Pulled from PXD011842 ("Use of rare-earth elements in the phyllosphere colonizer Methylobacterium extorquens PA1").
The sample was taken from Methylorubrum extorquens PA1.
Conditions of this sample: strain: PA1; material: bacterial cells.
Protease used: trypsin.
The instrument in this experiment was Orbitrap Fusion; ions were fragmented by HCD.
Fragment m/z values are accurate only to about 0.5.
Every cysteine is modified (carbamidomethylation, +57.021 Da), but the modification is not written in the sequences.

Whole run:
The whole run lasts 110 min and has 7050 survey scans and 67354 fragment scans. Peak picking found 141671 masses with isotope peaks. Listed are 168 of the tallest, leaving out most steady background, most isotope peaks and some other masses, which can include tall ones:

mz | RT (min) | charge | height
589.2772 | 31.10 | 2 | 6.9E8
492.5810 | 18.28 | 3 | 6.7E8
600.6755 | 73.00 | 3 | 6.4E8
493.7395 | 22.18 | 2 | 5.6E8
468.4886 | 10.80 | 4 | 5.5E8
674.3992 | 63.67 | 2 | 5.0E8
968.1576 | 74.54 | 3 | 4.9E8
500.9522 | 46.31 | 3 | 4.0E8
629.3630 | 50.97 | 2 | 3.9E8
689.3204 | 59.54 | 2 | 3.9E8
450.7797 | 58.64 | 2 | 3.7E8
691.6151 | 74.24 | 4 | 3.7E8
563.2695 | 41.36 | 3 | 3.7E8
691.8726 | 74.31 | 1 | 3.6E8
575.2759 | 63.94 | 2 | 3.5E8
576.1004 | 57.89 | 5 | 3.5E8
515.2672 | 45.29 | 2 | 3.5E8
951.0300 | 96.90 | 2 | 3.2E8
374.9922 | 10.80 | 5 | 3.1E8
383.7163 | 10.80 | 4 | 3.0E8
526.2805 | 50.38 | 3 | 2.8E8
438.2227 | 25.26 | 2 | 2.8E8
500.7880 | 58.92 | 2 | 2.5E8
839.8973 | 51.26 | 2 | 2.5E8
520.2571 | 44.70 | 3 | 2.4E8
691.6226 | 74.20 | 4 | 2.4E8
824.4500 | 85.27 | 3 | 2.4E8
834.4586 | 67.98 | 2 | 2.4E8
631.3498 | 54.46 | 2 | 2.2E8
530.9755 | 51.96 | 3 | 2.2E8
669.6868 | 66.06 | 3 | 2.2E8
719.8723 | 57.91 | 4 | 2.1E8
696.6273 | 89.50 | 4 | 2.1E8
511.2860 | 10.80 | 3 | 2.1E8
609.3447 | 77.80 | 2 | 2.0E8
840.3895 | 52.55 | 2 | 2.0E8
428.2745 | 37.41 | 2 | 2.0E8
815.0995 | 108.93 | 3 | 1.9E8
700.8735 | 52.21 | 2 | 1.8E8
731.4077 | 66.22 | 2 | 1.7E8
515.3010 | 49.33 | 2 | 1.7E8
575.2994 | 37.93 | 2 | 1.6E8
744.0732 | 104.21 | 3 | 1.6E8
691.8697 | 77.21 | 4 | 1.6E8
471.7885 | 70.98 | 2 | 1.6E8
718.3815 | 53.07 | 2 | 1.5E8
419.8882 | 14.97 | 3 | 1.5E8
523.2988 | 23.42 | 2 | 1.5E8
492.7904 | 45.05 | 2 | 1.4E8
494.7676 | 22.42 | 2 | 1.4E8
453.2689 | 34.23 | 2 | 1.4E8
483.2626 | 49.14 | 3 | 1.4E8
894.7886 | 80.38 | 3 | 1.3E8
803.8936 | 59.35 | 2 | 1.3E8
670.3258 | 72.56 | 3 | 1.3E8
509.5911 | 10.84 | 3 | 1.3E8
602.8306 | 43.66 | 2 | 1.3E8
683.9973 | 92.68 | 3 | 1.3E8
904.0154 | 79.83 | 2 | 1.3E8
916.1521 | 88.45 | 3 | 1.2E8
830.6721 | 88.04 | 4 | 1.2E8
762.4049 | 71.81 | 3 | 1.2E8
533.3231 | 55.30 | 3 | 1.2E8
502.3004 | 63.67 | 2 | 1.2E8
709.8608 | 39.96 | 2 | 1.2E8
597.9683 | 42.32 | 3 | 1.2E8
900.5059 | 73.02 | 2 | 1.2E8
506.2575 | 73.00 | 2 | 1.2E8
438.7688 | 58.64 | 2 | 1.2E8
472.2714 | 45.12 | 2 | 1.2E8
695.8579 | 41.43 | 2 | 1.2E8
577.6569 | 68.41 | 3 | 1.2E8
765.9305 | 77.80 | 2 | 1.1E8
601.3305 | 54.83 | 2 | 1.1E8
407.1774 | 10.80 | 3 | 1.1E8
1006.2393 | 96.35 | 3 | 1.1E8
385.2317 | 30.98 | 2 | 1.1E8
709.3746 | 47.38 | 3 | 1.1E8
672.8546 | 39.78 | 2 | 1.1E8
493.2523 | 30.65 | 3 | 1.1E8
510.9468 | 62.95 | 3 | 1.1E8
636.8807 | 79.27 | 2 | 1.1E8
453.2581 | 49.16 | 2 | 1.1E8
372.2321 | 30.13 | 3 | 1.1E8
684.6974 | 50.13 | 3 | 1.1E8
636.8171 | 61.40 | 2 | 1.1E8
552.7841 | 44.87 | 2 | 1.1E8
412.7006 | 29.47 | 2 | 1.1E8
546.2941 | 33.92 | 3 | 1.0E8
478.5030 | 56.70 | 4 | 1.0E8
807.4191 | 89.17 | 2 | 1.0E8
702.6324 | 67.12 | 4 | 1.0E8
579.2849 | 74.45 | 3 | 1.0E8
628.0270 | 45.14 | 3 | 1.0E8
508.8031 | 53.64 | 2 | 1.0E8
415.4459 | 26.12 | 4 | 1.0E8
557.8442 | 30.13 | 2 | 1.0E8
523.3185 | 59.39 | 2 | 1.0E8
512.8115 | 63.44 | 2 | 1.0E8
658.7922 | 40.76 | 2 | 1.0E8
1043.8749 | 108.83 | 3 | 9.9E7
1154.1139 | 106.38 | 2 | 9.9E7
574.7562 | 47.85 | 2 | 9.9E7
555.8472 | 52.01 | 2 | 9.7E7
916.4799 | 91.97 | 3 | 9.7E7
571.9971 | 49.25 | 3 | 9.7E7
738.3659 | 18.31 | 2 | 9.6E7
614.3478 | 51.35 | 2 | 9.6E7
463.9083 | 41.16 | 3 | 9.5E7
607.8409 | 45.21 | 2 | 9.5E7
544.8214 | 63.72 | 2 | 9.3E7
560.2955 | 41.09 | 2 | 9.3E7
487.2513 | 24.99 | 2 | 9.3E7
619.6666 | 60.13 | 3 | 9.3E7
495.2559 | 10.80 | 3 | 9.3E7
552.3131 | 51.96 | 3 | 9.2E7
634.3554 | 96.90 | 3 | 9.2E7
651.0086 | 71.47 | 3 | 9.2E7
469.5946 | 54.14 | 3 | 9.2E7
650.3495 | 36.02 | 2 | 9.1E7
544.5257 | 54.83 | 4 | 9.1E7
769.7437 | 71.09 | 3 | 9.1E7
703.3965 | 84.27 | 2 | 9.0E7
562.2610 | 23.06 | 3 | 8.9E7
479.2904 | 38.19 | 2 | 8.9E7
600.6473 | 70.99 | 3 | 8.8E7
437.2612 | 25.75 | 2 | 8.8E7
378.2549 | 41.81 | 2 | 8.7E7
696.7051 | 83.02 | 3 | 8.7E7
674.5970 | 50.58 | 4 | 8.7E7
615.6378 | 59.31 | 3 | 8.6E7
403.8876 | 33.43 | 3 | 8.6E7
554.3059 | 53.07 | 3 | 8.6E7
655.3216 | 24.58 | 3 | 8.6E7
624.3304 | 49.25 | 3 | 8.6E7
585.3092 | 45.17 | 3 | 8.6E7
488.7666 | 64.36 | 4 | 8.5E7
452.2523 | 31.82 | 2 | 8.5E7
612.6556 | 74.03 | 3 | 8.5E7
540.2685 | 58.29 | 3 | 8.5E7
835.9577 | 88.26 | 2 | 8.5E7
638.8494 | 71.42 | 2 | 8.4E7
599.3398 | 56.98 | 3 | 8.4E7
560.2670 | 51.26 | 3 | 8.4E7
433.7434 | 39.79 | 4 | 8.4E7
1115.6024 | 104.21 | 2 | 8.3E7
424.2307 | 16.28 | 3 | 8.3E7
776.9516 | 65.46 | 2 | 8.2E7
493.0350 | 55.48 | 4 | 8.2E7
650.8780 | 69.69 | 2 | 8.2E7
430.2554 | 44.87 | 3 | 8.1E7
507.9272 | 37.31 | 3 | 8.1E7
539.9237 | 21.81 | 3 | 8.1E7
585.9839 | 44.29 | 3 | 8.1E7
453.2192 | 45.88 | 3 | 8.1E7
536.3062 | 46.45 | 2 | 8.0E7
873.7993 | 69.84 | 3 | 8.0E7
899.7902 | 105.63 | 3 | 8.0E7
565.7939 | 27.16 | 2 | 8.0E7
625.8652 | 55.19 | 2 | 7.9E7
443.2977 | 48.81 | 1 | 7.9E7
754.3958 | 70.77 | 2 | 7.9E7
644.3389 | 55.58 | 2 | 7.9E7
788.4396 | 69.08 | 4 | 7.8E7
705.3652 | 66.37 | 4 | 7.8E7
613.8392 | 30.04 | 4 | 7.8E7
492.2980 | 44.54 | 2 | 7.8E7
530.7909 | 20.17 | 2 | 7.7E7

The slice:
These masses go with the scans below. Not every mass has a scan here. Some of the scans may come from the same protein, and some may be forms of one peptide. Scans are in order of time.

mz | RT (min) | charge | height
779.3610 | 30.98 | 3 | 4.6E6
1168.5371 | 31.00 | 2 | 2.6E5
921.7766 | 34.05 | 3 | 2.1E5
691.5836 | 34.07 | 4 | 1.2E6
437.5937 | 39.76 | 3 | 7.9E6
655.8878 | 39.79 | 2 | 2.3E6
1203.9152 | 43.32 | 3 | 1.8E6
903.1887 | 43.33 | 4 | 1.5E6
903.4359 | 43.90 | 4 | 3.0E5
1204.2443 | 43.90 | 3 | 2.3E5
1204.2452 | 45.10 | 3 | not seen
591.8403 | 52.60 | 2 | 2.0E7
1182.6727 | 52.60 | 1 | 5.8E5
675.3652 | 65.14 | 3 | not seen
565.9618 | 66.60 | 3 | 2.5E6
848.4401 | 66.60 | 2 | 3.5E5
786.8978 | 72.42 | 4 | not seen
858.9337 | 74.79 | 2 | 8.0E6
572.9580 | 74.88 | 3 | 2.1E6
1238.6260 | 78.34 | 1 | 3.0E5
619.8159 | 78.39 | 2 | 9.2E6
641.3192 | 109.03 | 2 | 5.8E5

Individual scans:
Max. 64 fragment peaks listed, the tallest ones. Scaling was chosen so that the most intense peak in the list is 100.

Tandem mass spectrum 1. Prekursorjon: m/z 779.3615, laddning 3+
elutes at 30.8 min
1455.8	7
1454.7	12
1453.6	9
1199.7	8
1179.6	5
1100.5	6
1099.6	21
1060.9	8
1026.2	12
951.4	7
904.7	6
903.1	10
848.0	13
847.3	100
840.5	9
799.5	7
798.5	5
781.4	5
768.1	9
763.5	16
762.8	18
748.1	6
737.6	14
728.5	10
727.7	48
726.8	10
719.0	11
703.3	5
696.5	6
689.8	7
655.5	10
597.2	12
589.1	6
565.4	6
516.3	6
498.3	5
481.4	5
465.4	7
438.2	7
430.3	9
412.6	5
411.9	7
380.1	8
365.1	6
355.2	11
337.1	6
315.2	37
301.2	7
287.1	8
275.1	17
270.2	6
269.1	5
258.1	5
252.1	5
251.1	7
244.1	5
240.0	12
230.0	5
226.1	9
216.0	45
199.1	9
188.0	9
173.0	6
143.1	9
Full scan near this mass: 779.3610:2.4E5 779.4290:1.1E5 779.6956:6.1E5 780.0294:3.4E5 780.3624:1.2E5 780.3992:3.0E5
Fragment assignments: 275.1 [y2 +QK] | 655.5 [y6] | 840.5 [y8 +NA] | 1099.6 [y11 +GAM] | 1453.6 [y15] | 727.7 [y15 2+] | 762.8 [y16 2+ +A] | 798.5 [y17 2+ +A] | 847.3 [y18 2+ +P] | 216.0 [b2 +NT] | 287.1 [b3 +A] | 516.3 [b6 +GGD] | 258.1 [y2-NH3] | 199.1 [b2-NH3] | 269.1 [b3-H2O] | 270.2 [b3-NH3] | 498.3 [b6-H2O] | 188.0 [a2] | 1100.5 [y11 13C]
Candidates, best first:
1) NTAGGDQPAAPGTVGAMNAAGHDQK (99%)
Source protein: Exopolysaccharide production protein YjbE (BK022_15175, A0A1S1P7Y3, Methylorubrum extorquens)

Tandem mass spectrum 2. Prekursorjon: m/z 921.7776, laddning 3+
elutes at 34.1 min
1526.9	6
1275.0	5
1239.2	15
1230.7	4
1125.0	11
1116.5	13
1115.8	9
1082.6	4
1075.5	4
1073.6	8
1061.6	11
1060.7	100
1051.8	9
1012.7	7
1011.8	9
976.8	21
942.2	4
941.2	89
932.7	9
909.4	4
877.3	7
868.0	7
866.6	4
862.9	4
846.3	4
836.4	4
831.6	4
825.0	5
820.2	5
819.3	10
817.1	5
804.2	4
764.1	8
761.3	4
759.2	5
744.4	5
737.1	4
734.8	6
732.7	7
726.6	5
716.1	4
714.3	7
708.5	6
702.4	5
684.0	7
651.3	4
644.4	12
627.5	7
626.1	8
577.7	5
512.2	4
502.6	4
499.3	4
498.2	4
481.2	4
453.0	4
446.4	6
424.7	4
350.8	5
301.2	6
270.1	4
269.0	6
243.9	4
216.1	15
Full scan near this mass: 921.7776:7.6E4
Against scan 1, this peptide measures about 427.25 Da heavier. Recurring here: that scan's b2. Shifted by that mass, divided by the ion's charge: that scan's y2 to 702.4 (y6 here), y6 to 1082.6 (y10 here), y11 to 1526.9 (y15 here), y15 2+ to 941.2 (y19 2+ here), y16 2+ to 976.8 (y20 2+ here).
Fragment assignments: 446.4 [y4] | 702.4 [y6 +QK] | 1082.6 [y10] | 1526.9 [y15] | 764.1 [y15 2+] | 941.2 [y19 2+] | 976.8 [y20 2+ +A] | 1060.7 [y22 2+ +PA] | 1125.0 [y23 2+ +Q] | 1239.2 [y26 2+ +GGD] | 1275.0 [y27 2+ +A] | 216.1 [b2 +NT] | 644.4 [b7] | 1051.8 [y22-H2O 2+] | 1115.8 [y23-H2O 2+] | 498.2 [b6-H2O] | 868.0 [b20-H2O 2+] | 1011.8 [y9 or y21 2+]
Candidates, best first:
1) NTAGGDQPAAPGTVGAMNAAGHDQKLGEK (90%)
Source protein: Exopolysaccharide production protein YjbE (BK022_15175, A0A1S1P7Y3, Methylorubrum extorquens)

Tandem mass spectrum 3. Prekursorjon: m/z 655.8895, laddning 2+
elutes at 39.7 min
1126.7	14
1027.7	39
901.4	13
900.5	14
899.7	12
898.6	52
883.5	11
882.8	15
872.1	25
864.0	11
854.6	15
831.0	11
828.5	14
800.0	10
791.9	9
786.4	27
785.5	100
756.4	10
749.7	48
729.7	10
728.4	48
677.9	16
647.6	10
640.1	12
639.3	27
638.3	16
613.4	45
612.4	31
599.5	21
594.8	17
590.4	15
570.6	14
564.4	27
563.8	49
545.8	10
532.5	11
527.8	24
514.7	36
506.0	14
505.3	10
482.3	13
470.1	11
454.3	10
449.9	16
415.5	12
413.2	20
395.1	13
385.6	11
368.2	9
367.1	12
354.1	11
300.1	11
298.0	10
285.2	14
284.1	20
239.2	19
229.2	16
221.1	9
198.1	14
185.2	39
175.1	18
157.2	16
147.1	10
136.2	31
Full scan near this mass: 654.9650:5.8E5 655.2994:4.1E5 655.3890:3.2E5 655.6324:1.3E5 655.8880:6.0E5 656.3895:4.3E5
Fragment assignments: 147.1 [y1 +K] | 532.5 [y4 +QEK] | 728.4 [y6 +PV] | 785.5 [y7 +G] | 898.6 [y8 +L] | 449.9 [y8 2+] | 1027.7 [y9 +E] | 514.7 [y9 2+] | 1126.7 [y10 +V] | 563.8 [y10 2+] | 599.5 [y11 2+ +A] | 185.2 [b2 +LA] | 284.1 [b3 +V] | 413.2 [b4 +E] | 613.4 [y5-H2O] | 157.2 [a2] | 786.4 [y7 13C] | 899.7 [y8 13C]
Candidates, best first:
1) LAVELGPVQEKK (99%)
Source protein: Tat pathway signal protein (TK0001_4377, A0A2N9AUH6, Methylorubrum extorquens)

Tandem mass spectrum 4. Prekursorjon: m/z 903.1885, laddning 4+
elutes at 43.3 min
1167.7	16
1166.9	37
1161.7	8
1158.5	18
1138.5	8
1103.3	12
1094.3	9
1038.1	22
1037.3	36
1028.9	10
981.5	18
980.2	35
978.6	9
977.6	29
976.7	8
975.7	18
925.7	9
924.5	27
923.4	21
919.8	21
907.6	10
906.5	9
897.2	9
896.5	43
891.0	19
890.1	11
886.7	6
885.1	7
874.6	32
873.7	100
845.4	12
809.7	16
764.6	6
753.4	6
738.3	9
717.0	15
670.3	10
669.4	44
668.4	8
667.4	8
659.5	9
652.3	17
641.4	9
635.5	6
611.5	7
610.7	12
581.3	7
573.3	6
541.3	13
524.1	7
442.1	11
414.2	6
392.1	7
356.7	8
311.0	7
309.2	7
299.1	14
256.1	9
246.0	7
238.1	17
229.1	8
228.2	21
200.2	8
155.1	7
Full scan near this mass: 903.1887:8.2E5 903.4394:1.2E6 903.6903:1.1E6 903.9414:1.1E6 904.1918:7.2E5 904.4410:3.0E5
Fragment assignments: 977.6 [y10] | 717.0 [y15 2+] | 809.7 [y17 2+ +GQ] | 873.7 [y19 2+ +GA] | 980.2 [y21 2+ +NV] | 1037.3 [y22 2+ +N] | 1138.5 [y24 2+ +AM] | 1166.9 [y25 2+ +G] | 896.5 [y29 3+] | 981.5 [y32 3+ +PAS] | 228.2 [b2 +NL] | 299.1 [b3 +A] | 541.3 [b6 +GGQ] | 669.4 [b7 +Q] | 924.5 [b10 +PAS] | 652.3 [b7-NH3] | 906.5 [b10-H2O] | 907.6 [b10-NH3] | 1161.7 [b13-H2O] | 641.4 [a7] | 200.2 [a2 or y2-H2O] | 670.3 [b7 13C] | 925.7 [b10 13C] | 978.6 [y10 13C]
Candidates, best first:
1) NLAGGQQPASPGTVGAMNNVGAGQGVGNKPGSDQTSSAK (90%)
Source protein: Exopolysaccharide production protein YjbE (BK022_15175, A0A1S1P7Y3, Methylorubrum extorquens)

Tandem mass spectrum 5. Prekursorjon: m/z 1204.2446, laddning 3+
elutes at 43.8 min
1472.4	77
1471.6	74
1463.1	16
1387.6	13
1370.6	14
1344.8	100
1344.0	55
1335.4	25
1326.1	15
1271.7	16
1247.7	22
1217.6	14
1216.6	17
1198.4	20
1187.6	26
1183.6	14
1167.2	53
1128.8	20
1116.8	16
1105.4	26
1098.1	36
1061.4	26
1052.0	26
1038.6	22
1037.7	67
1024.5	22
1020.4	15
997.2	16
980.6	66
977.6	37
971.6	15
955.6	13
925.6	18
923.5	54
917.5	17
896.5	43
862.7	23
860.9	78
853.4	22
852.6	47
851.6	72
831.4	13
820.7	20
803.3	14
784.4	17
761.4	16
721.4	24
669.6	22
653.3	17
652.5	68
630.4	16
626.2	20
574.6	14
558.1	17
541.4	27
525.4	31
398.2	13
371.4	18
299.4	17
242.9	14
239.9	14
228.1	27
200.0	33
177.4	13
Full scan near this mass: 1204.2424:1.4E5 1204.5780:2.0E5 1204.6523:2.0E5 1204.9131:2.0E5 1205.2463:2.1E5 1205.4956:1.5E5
Fragment assignments: 977.6 [y10] | 1105.4 [y11 +K] | 923.5 [y20 2+] | 980.6 [y21 2+ +N] | 1037.7 [y22 2+ +N] | 1167.2 [y25 2+ +GAM] | 1216.6 [y26 2+ +V] | 1344.0 [y29 2+ +PGT] | 896.5 [y29 3+] | 1387.6 [y30 2+ +S] | 925.6 [y30 3+] | 1471.6 [y32 2+ +PA] | 1024.5 [y33 3+ +Q] | 1128.8 [y37 3+] | 228.1 [b2 +NL] | 541.4 [b6] | 997.2 [b22 2+] | 971.6 [y21-H2O 2+] | 200.0 [a2 or y2-H2O] | 1198.4 [precursor-H2O 3+]
Candidates, best first:
1) NLAGGQQPASPGTVGAMNNVGAGQGVGN[Deamidated]KPGSDQTSSAK (45%)
2) NLAGGQQPASPGTVGAMNNVGAGQ[Deamidated]GVGNKPGSDQTSSAK (15%)
3) NLAGGQQPASPGTVGAMNN[Deamidated]VGAGQGVGNKPGSDQTSSAK (15%)
4) NLAGGQQPASPGTVGAMN[Deamidated]NVGAGQGVGNKPGSDQTSSAK (5%)
Source protein: Exopolysaccharide production protein YjbE (BK022_15175, A0A1S1P7Y3, Methylorubrum extorquens), if the peptide is right

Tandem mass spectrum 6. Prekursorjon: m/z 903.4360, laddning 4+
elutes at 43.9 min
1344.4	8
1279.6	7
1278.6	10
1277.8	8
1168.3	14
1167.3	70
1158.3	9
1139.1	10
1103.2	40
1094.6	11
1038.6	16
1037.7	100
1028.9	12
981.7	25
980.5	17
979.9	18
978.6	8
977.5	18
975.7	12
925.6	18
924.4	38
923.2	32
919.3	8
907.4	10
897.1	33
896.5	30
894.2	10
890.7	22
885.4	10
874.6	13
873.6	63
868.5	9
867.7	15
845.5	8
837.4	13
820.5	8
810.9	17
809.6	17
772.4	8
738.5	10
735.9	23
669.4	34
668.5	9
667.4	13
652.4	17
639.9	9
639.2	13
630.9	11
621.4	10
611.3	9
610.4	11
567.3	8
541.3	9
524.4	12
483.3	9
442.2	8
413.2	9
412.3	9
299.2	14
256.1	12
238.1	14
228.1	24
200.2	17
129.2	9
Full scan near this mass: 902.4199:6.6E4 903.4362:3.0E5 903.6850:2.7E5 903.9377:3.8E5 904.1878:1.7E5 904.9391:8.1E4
Relative to scan 4, this peptide measures about 0.99 Da heavier. The peaks in common include scan 4's b7, b10, y10, y19 2+, y21 2+, y22 2+, y25 2+ and y32 3+.
Fragment assignments: 621.4 [y6] | 412.3 [y8 2+ +SD] | 977.5 [y10 +PG] | 1277.8 [y13 +GN[Deamidated]K] | 873.6 [y19 2+] | 923.2 [y20 2+ +V] | 980.5 [y21 2+ +N] | 1037.7 [y22 2+ +N] | 1103.2 [y23 2+ +M] | 735.9 [y23 3+] | 1167.3 [y25 2+ +GA] | 1344.4 [y29 2+] | 981.7 [y32 3+ +PAS] | 228.1 [b2 +NL] | 299.2 [b3 +A] | 541.3 [b6 +GGQ] | 669.4 [b7 +Q] | 837.4 [b9 +PA] | 924.4 [b10 +S] | 1278.6 [b14] | 820.5 [b9-NH3] | 907.4 [b10-NH3] | 200.2 [a2 or y2-H2O] | 896.5 [y29 3+ or a10] | 925.6 [b10 13C] | 978.6 [y10 13C] | 1279.6 [b14 13C]
Candidates, best first:
1) NLAGGQQPASPGTVGAMNNVGAGQGVGN[Deamidated]KPGSDQTSSAK (75%)
2) NLAGGQQPASPGTVGAMN[Deamidated]NVGAGQGVGNKPGSDQTSSAK (5%)
3) NLAGGQQPASPGTVGAMNN[Deamidated]VGAGQGVGNKPGSDQTSSAK (5%)
4) NLAGGQQPASPGTVGAMNNVGAGQ[Deamidated]GVGNKPGSDQTSSAK (5%)
Source protein: Exopolysaccharide production protein YjbE (BK022_15175, A0A1S1P7Y3, Methylorubrum extorquens)

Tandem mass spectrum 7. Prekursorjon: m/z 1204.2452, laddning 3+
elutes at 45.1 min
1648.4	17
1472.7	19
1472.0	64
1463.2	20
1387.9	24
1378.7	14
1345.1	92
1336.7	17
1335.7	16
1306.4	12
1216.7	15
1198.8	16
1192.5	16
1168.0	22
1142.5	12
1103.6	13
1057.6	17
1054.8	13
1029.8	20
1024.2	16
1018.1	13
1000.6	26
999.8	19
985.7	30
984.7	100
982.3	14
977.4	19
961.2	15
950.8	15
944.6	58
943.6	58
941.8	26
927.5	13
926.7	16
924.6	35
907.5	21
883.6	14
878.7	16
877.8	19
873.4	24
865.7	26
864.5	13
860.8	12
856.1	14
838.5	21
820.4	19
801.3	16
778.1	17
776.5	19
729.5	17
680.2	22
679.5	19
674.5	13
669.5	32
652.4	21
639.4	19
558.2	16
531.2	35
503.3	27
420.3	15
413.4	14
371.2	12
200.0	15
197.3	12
Fragment assignments: 977.4 [y10] | 873.4 [y19 2+] | 1216.7 [y26 2+] | 1387.9 [y30 2+] | 1472.0 [y32 2+ +PA] | 1024.2 [y33 3+ +Q] | 413.4 [b5] | 669.5 [b7 +QQ] | 1335.7 [b15] | 1168.0 [b26 2+] | 820.4 [b9-NH3] | 907.5 [b10-NH3] | 200.0 [a2 or y2-H2O] | 864.5 [y19-H2O 2+ or y28 3+] | 924.6 [b10 or b20-H2O 2+] | 1378.7 [a16 or y30-H2O 2+]
Candidates, best first:
1) NLAGGQQPASPGTVGAMNN[Deamidated]VGAGQGVGNKPGSDQTSSAK (15%)
2) NLAGGQQPASPGTVGAMN[Deamidated]NVGAGQGVGNKPGSDQTSSAK (15%)
3) NLAGGQQPASPGTVGAMNNVGAGQGVGN[Deamidated]KPGSDQTSSAK (10%)
Source protein: Exopolysaccharide production protein YjbE (BK022_15175, A0A1S1P7Y3, Methylorubrum extorquens), if the peptide is right

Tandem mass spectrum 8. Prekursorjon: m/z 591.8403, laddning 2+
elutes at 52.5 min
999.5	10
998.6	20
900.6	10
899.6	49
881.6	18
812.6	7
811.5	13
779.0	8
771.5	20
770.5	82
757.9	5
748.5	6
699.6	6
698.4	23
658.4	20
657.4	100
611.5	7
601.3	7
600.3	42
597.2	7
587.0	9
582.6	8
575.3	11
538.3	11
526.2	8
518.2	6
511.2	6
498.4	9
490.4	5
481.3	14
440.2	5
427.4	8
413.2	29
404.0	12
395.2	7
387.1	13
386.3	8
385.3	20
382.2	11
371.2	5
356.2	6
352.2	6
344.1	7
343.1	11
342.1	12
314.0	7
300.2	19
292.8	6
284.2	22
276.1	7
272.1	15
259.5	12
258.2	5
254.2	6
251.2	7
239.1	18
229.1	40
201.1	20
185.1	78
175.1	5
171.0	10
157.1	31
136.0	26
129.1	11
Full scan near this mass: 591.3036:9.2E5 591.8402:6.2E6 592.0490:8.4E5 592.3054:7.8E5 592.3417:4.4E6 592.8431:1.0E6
Compared with scan 3, the neutral mass is about 128.10 Da lighter. Recurring here: that scan's b2, b3 and b4. Shifted by that mass: scan 3's y6 to 600.3 (y5 here), y7 to 657.4 (y6 here), y8 to 770.5 (y7 here), y9 to 899.6 (y8 here), y10 to 998.6 (y9 here).
Fragment assignments: 276.1 [y2 +EK] | 600.3 [y5 +PVQ] | 657.4 [y6 +G] | 770.5 [y7 +L] | 899.6 [y8 +E] | 998.6 [y9 +V] | 185.1 [b2 +LA] | 284.2 [b3 +V] | 413.2 [b4 +E] | 129.1 [y1-H2O] | 258.2 [y2-H2O] | 395.2 [b4-H2O] | 157.1 [a2] | 385.3 [a4] | 498.4 [a5] | 601.3 [y5 13C] | 658.4 [y6 13C] | 771.5 [y7 13C] | 900.6 [y8 13C] | 999.5 [y9 13C]
Candidates, best first:
1) LAVELGPVQEK (99%)
Source protein: Tat pathway signal protein (TK0001_4377, A0A2N9AUH6, Methylorubrum extorquens)

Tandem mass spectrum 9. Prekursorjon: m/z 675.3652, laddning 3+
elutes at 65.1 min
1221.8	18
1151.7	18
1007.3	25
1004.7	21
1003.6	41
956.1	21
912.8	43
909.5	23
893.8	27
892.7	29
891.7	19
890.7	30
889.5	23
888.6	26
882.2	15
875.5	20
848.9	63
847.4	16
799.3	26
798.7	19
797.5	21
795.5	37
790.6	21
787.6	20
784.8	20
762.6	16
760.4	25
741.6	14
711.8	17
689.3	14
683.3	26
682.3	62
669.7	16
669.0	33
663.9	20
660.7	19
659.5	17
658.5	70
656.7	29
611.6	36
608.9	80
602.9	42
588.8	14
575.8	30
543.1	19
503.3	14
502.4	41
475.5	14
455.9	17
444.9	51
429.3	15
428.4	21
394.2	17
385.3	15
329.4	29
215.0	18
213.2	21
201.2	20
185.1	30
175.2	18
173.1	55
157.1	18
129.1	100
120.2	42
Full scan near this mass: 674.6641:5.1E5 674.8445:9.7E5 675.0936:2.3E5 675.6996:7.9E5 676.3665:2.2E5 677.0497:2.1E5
Fragment assignments: 175.2 [y1 +R] | 658.5 [y6] | 787.6 [y7 +E] | 888.6 [y8 +T] | 444.9 [y8 2+] | 1003.6 [y9 +D] | 575.8 [y10 2+ +F] | 1221.8 [y11 +A] | 611.6 [y11 2+] | 741.6 [y13 2+ +LF] | 799.3 [y14 2+ +D] | 848.9 [y15 2+ +V] | 912.8 [y16 2+ +K] | 608.9 [y16 3+] | 201.2 [b2 +SL] | 329.4 [b3 +K] | 428.4 [b4 +V] | 215.0 [b4 2+] | 656.7 [b6 +DL] | 797.5 [b15 2+] | 173.1 [a2] | 502.4 [y4 or y9 2+] | 669.7 [precursor-H2O 3+] | 120.2 [F immonium] | 659.5 [y6 13C] | 1004.7 [y9 13C]
Candidates, best first:
1) SLKVDLFAFDTEGVAQKR (99%)
Source protein: Tat pathway signal protein (TK0001_4377, A0A2N9AUH6, Methylorubrum extorquens)

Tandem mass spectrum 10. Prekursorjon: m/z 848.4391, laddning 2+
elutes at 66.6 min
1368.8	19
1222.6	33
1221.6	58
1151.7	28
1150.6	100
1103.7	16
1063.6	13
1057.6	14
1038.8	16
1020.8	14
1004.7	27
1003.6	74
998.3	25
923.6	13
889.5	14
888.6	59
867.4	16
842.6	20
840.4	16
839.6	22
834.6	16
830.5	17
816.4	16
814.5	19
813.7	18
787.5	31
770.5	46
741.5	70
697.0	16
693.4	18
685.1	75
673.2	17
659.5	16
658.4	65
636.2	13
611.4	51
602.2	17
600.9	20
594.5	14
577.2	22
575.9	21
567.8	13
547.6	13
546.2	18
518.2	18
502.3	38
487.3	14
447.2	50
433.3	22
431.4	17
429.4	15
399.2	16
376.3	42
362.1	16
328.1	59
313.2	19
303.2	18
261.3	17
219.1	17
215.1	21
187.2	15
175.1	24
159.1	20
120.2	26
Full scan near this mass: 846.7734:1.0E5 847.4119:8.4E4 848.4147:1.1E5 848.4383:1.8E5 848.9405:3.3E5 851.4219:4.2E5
Relative to scan 9, the neutral mass is about 328.21 Da lighter. The peaks in common include scan 9's y6, y7, y8, y9, y10 2+, y11, y11 2+ and y13 2+. Moved by the same mass, divided by the ion's charge: that scan's b6 to 328.1 (b3 here), y15 2+ to 685.1 (y12 2+ here).
Fragment assignments: 175.1 [y1 +R] | 303.2 [y2 +K] | 431.4 [y3 +Q] | 502.3 [y4 +A] | 658.4 [y6 +GV] | 787.5 [y7 +E] | 888.6 [y8 +T] | 1003.6 [y9 +D] | 1150.6 [y10 +F] | 575.9 [y10 2+] | 1221.6 [y11 +A] | 611.4 [y11 2+] | 1368.8 [y12 +F] | 685.1 [y12 2+] | 741.5 [y13 2+ +L] | 215.1 [b2 +VD] | 328.1 [b3 +L] | 546.2 [b5 +FA] | 693.4 [b6 +F] | 187.2 [a2] | 839.6 [precursor-H2O 2+] | 120.2 [F immonium] | 659.5 [y6 13C] | 889.5 [y8 13C] | 1004.7 [y9 13C] | 1151.7 [y10 13C] | 1222.6 [y11 13C]
Candidates, best first:
1) VDLFAFDTEGVAQKR (99%)
Source protein: Tat pathway signal protein (TK0001_4377, A0A2N9AUH6, Methylorubrum extorquens)

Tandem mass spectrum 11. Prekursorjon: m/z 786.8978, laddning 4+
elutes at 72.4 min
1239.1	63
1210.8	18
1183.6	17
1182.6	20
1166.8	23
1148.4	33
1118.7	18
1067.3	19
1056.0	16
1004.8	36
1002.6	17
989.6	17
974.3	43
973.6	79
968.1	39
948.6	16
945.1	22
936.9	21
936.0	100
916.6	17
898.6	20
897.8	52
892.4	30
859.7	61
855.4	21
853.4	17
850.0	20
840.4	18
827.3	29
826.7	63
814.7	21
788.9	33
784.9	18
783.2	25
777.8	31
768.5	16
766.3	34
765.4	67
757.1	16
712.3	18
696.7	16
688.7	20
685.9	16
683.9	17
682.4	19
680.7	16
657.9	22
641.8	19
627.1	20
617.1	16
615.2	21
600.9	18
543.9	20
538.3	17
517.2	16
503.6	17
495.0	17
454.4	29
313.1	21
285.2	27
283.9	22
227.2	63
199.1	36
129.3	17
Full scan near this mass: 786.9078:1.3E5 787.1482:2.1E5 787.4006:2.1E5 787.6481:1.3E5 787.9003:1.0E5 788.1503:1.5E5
Fragment assignments: 1002.6 [y18 2+] | 1067.3 [y19 2+ +E] | 765.4 [y20 3+ +C] | 1182.6 [y21 2+ +A] | 788.9 [y21 3+] | 1239.1 [y22 2+ +L] | 826.7 [y22 3+] | 859.7 [y23 3+ +V] | 897.8 [y24 3+ +D] | 936.0 [y25 3+ +N] | 973.6 [y26 3+ +L] | 227.2 [b2 +LL] | 454.4 [b4 +LN] | 850.0 [b16 2+] | 199.1 [a2]
Candidates, best first:
1) LLLNDVLACEGGDATRETCLERIEPATK (90%)
Source protein: Tat pathway signal protein (TK0001_4377, A0A2N9AUH6, Methylorubrum extorquens)

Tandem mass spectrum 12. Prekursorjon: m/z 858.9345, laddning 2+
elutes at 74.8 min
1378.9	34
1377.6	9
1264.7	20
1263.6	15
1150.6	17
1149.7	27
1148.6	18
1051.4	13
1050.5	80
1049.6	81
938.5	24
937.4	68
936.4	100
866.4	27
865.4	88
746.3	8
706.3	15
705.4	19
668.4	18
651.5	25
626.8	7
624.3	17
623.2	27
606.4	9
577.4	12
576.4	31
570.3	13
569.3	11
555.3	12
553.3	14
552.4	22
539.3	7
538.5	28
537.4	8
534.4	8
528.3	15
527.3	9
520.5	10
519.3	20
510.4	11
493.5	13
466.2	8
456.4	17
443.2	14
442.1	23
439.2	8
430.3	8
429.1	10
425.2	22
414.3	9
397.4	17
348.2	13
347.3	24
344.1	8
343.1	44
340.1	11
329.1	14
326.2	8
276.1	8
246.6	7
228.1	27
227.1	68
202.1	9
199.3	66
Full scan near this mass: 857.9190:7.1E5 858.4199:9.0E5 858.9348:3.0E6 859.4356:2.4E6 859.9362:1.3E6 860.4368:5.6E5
Fragment assignments: 276.1 [y2 +TR] | 347.3 [y3 +A] | 519.3 [y5 +GD] | 576.4 [y6 +G] | 705.4 [y7 +E] | 865.4 [y8 +C] | 936.4 [y9 +A] | 1049.6 [y10 +L] | 1148.6 [y11 +V] | 1263.6 [y12 +D] | 1377.6 [y13 +N] | 227.1 [b2 +LL] | 569.3 [b5 +LND] | 668.4 [b6 +V] | 552.4 [b5-NH3] | 651.5 [b6-NH3] | 199.3 [a2] | 577.4 [y6 13C] | 866.4 [y8 13C] | 937.4 [y9 13C]
Candidates, best first:
1) LLLNDVLACEGGDATR (99%)
Source protein: Tat pathway signal protein (TK0001_4377, A0A2N9AUH6, Methylorubrum extorquens)

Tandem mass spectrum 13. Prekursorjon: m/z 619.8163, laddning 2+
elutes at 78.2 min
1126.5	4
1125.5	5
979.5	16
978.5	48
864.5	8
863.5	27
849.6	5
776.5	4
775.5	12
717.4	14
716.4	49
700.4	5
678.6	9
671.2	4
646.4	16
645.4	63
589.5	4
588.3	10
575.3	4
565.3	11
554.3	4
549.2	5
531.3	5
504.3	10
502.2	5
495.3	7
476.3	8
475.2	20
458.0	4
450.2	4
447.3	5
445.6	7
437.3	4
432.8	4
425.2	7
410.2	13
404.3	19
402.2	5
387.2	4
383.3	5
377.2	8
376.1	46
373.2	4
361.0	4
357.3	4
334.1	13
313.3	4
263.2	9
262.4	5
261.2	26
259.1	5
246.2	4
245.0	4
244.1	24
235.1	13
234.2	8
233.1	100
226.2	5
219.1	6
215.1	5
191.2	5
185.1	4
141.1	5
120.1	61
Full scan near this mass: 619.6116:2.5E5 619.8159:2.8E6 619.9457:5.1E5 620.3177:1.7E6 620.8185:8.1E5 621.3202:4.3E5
Fragment assignments: 244.1 [y2 +PK] | 404.3 [y3 +C] | 475.2 [y4 +A] | 588.3 [y5 +L] | 645.4 [y6 +G] | 716.4 [y7 +A] | 863.5 [y8 +F] | 978.5 [y9 +D] | 1125.5 [y10 +F] | 261.2 [b2 +LF] | 376.1 [b3 +D] | 226.2 [y2-H2O] | 387.2 [y3-NH3] | 233.1 [a2] | 495.3 [a4] | 120.1 [F immonium] | 377.2 [b3 13C] | 476.3 [y4 13C] | 589.5 [y5 13C] | 646.4 [y6 13C] | 717.4 [y7 13C] | 864.5 [y8 13C] | 979.5 [y9 13C] | 1126.5 [y10 13C]
Candidates, best first:
1) LFDFAGLACPK (99%)
Source protein: Tat pathway signal protein (TK0001_4377, A0A2N9AUH6, Methylorubrum extorquens)

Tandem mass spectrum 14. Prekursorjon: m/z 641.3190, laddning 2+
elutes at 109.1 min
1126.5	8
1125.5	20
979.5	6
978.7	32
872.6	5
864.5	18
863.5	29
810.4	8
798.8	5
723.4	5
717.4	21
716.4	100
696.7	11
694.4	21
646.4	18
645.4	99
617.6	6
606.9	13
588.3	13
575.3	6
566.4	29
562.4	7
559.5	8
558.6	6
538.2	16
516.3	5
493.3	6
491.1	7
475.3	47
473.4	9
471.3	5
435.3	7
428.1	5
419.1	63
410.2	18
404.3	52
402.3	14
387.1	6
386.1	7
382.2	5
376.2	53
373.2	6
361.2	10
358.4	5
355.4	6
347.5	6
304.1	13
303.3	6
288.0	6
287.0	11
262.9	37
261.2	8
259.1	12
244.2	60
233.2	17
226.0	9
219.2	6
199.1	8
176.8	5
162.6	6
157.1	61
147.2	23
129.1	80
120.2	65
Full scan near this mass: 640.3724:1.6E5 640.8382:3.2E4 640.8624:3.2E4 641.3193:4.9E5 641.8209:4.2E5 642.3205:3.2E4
Compared with scan 13, this peptide measures about 43.01 Da heavier. Shared peaks include that scan's y3, y4, y5, y6, y7, y8, y9 and y10. Shifted by that mass: that scan's b2 to 304.1, b3 to 419.1.
Fragment assignments: 147.2 [y1 +K] | 244.2 [y2 +P] | 404.3 [y3 +C] | 475.3 [y4 +A] | 588.3 [y5 +L] | 645.4 [y6 +G] | 716.4 [y7 +A] | 863.5 [y8 +F] | 978.7 [y9 +D] | 1125.5 [y10 +F] | 157.1 [b1 +[Carbamyl]-L] | 304.1 [b2 +F] | 419.1 [b3 +D] | 566.4 [b4 +F] | 694.4 [b6 +AG] | 129.1 [a1] | 120.2 [F immonium] | 646.4 [y6 13C] | 717.4 [y7 13C] | 864.5 [y8 13C] | 979.5 [y9 13C] | 1126.5 [y10 13C]
Candidates, best first:
1) [Carbamyl]-LFDFAGLACPK (90%)
Source protein: Tat pathway signal protein (TK0001_4377, A0A2N9AUH6, Methylorubrum extorquens)

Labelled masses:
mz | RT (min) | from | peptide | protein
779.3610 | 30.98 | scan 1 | NTAGGDQPAAPGTVGAMNAAGHDQK | Exopolysaccharide production protein YjbE (A0A1S1P7Y3)
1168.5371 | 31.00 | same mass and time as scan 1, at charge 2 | NTAGGDQPAAPGTVGAMNAAGHDQK | Exopolysaccharide production protein YjbE (A0A1S1P7Y3)
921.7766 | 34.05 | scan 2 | NTAGGDQPAAPGTVGAMNAAGHDQKLGEK | Exopolysaccharide production protein YjbE (A0A1S1P7Y3)
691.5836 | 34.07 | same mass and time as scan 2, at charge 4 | NTAGGDQPAAPGTVGAMNAAGHDQKLGEK | Exopolysaccharide production protein YjbE (A0A1S1P7Y3)
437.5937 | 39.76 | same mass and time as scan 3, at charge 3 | LAVELGPVQEKK | Tat pathway signal protein (A0A2N9AUH6)
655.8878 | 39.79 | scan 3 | LAVELGPVQEKK | Tat pathway signal protein (A0A2N9AUH6)
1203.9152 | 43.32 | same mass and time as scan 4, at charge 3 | NLAGGQQPASPGTVGAMNNVGAGQGVGNKPGSDQTSSAK | Exopolysaccharide production protein YjbE (A0A1S1P7Y3)
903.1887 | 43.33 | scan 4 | NLAGGQQPASPGTVGAMNNVGAGQGVGNKPGSDQTSSAK | Exopolysaccharide production protein YjbE (A0A1S1P7Y3)
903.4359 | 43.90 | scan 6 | NLAGGQQPASPGTVGAMNNVGAGQGVGN[Deamidated]KPGSDQTSSAK (site uncertain) | Exopolysaccharide production protein YjbE (A0A1S1P7Y3)
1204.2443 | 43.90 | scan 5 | NLAGGQQPASPGTVGAMNNVGAGQGVGN[Deamidated]KPGSDQTSSAK (only a guess) | Exopolysaccharide production protein YjbE (A0A1S1P7Y3), if the peptide is right
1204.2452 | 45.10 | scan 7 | NLAGGQQPASPGTVGAMNN[Deamidated]VGAGQGVGNKPGSDQTSSAK (only a guess) | Exopolysaccharide production protein YjbE (A0A1S1P7Y3), if the peptide is right
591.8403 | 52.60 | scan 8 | LAVELGPVQEK | Tat pathway signal protein (A0A2N9AUH6)
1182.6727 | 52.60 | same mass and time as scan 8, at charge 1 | LAVELGPVQEK | Tat pathway signal protein (A0A2N9AUH6)
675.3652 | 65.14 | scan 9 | SLKVDLFAFDTEGVAQKR | Tat pathway signal protein (A0A2N9AUH6)
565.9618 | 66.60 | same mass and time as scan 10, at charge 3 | VDLFAFDTEGVAQKR | Tat pathway signal protein (A0A2N9AUH6)
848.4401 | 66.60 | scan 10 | VDLFAFDTEGVAQKR | Tat pathway signal protein (A0A2N9AUH6)
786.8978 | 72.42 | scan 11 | LLLNDVLACEGGDATRETCLERIEPATK | Tat pathway signal protein (A0A2N9AUH6)
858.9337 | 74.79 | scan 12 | LLLNDVLACEGGDATR | Tat pathway signal protein (A0A2N9AUH6)
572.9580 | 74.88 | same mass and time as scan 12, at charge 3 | LLLNDVLACEGGDATR | Tat pathway signal protein (A0A2N9AUH6)
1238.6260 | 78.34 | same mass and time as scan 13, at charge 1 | LFDFAGLACPK | Tat pathway signal protein (A0A2N9AUH6)
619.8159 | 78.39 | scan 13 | LFDFAGLACPK | Tat pathway signal protein (A0A2N9AUH6)
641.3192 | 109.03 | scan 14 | [Carbamyl]-LFDFAGLACPK | Tat pathway signal protein (A0A2N9AUH6)

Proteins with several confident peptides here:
- Scans 1, 2, 4 and 6: 3 peptides of Exopolysaccharide production protein YjbE (BK022_15175, A0A1S1P7Y3, Methylorubrum extorquens). These scans cover residues 55-122 of its 128 residues. Scans 5 and 7 may belong here too.
- Scans 3, 8, 9, 10, 11, 12, 13 and 14: 7 peptides of Tat pathway signal protein (TK0001_4377, A0A2N9AUH6, Methylorubrum extorquens). These scans cover residues 78-107, 112-122 and 126-153 of its 160 residues.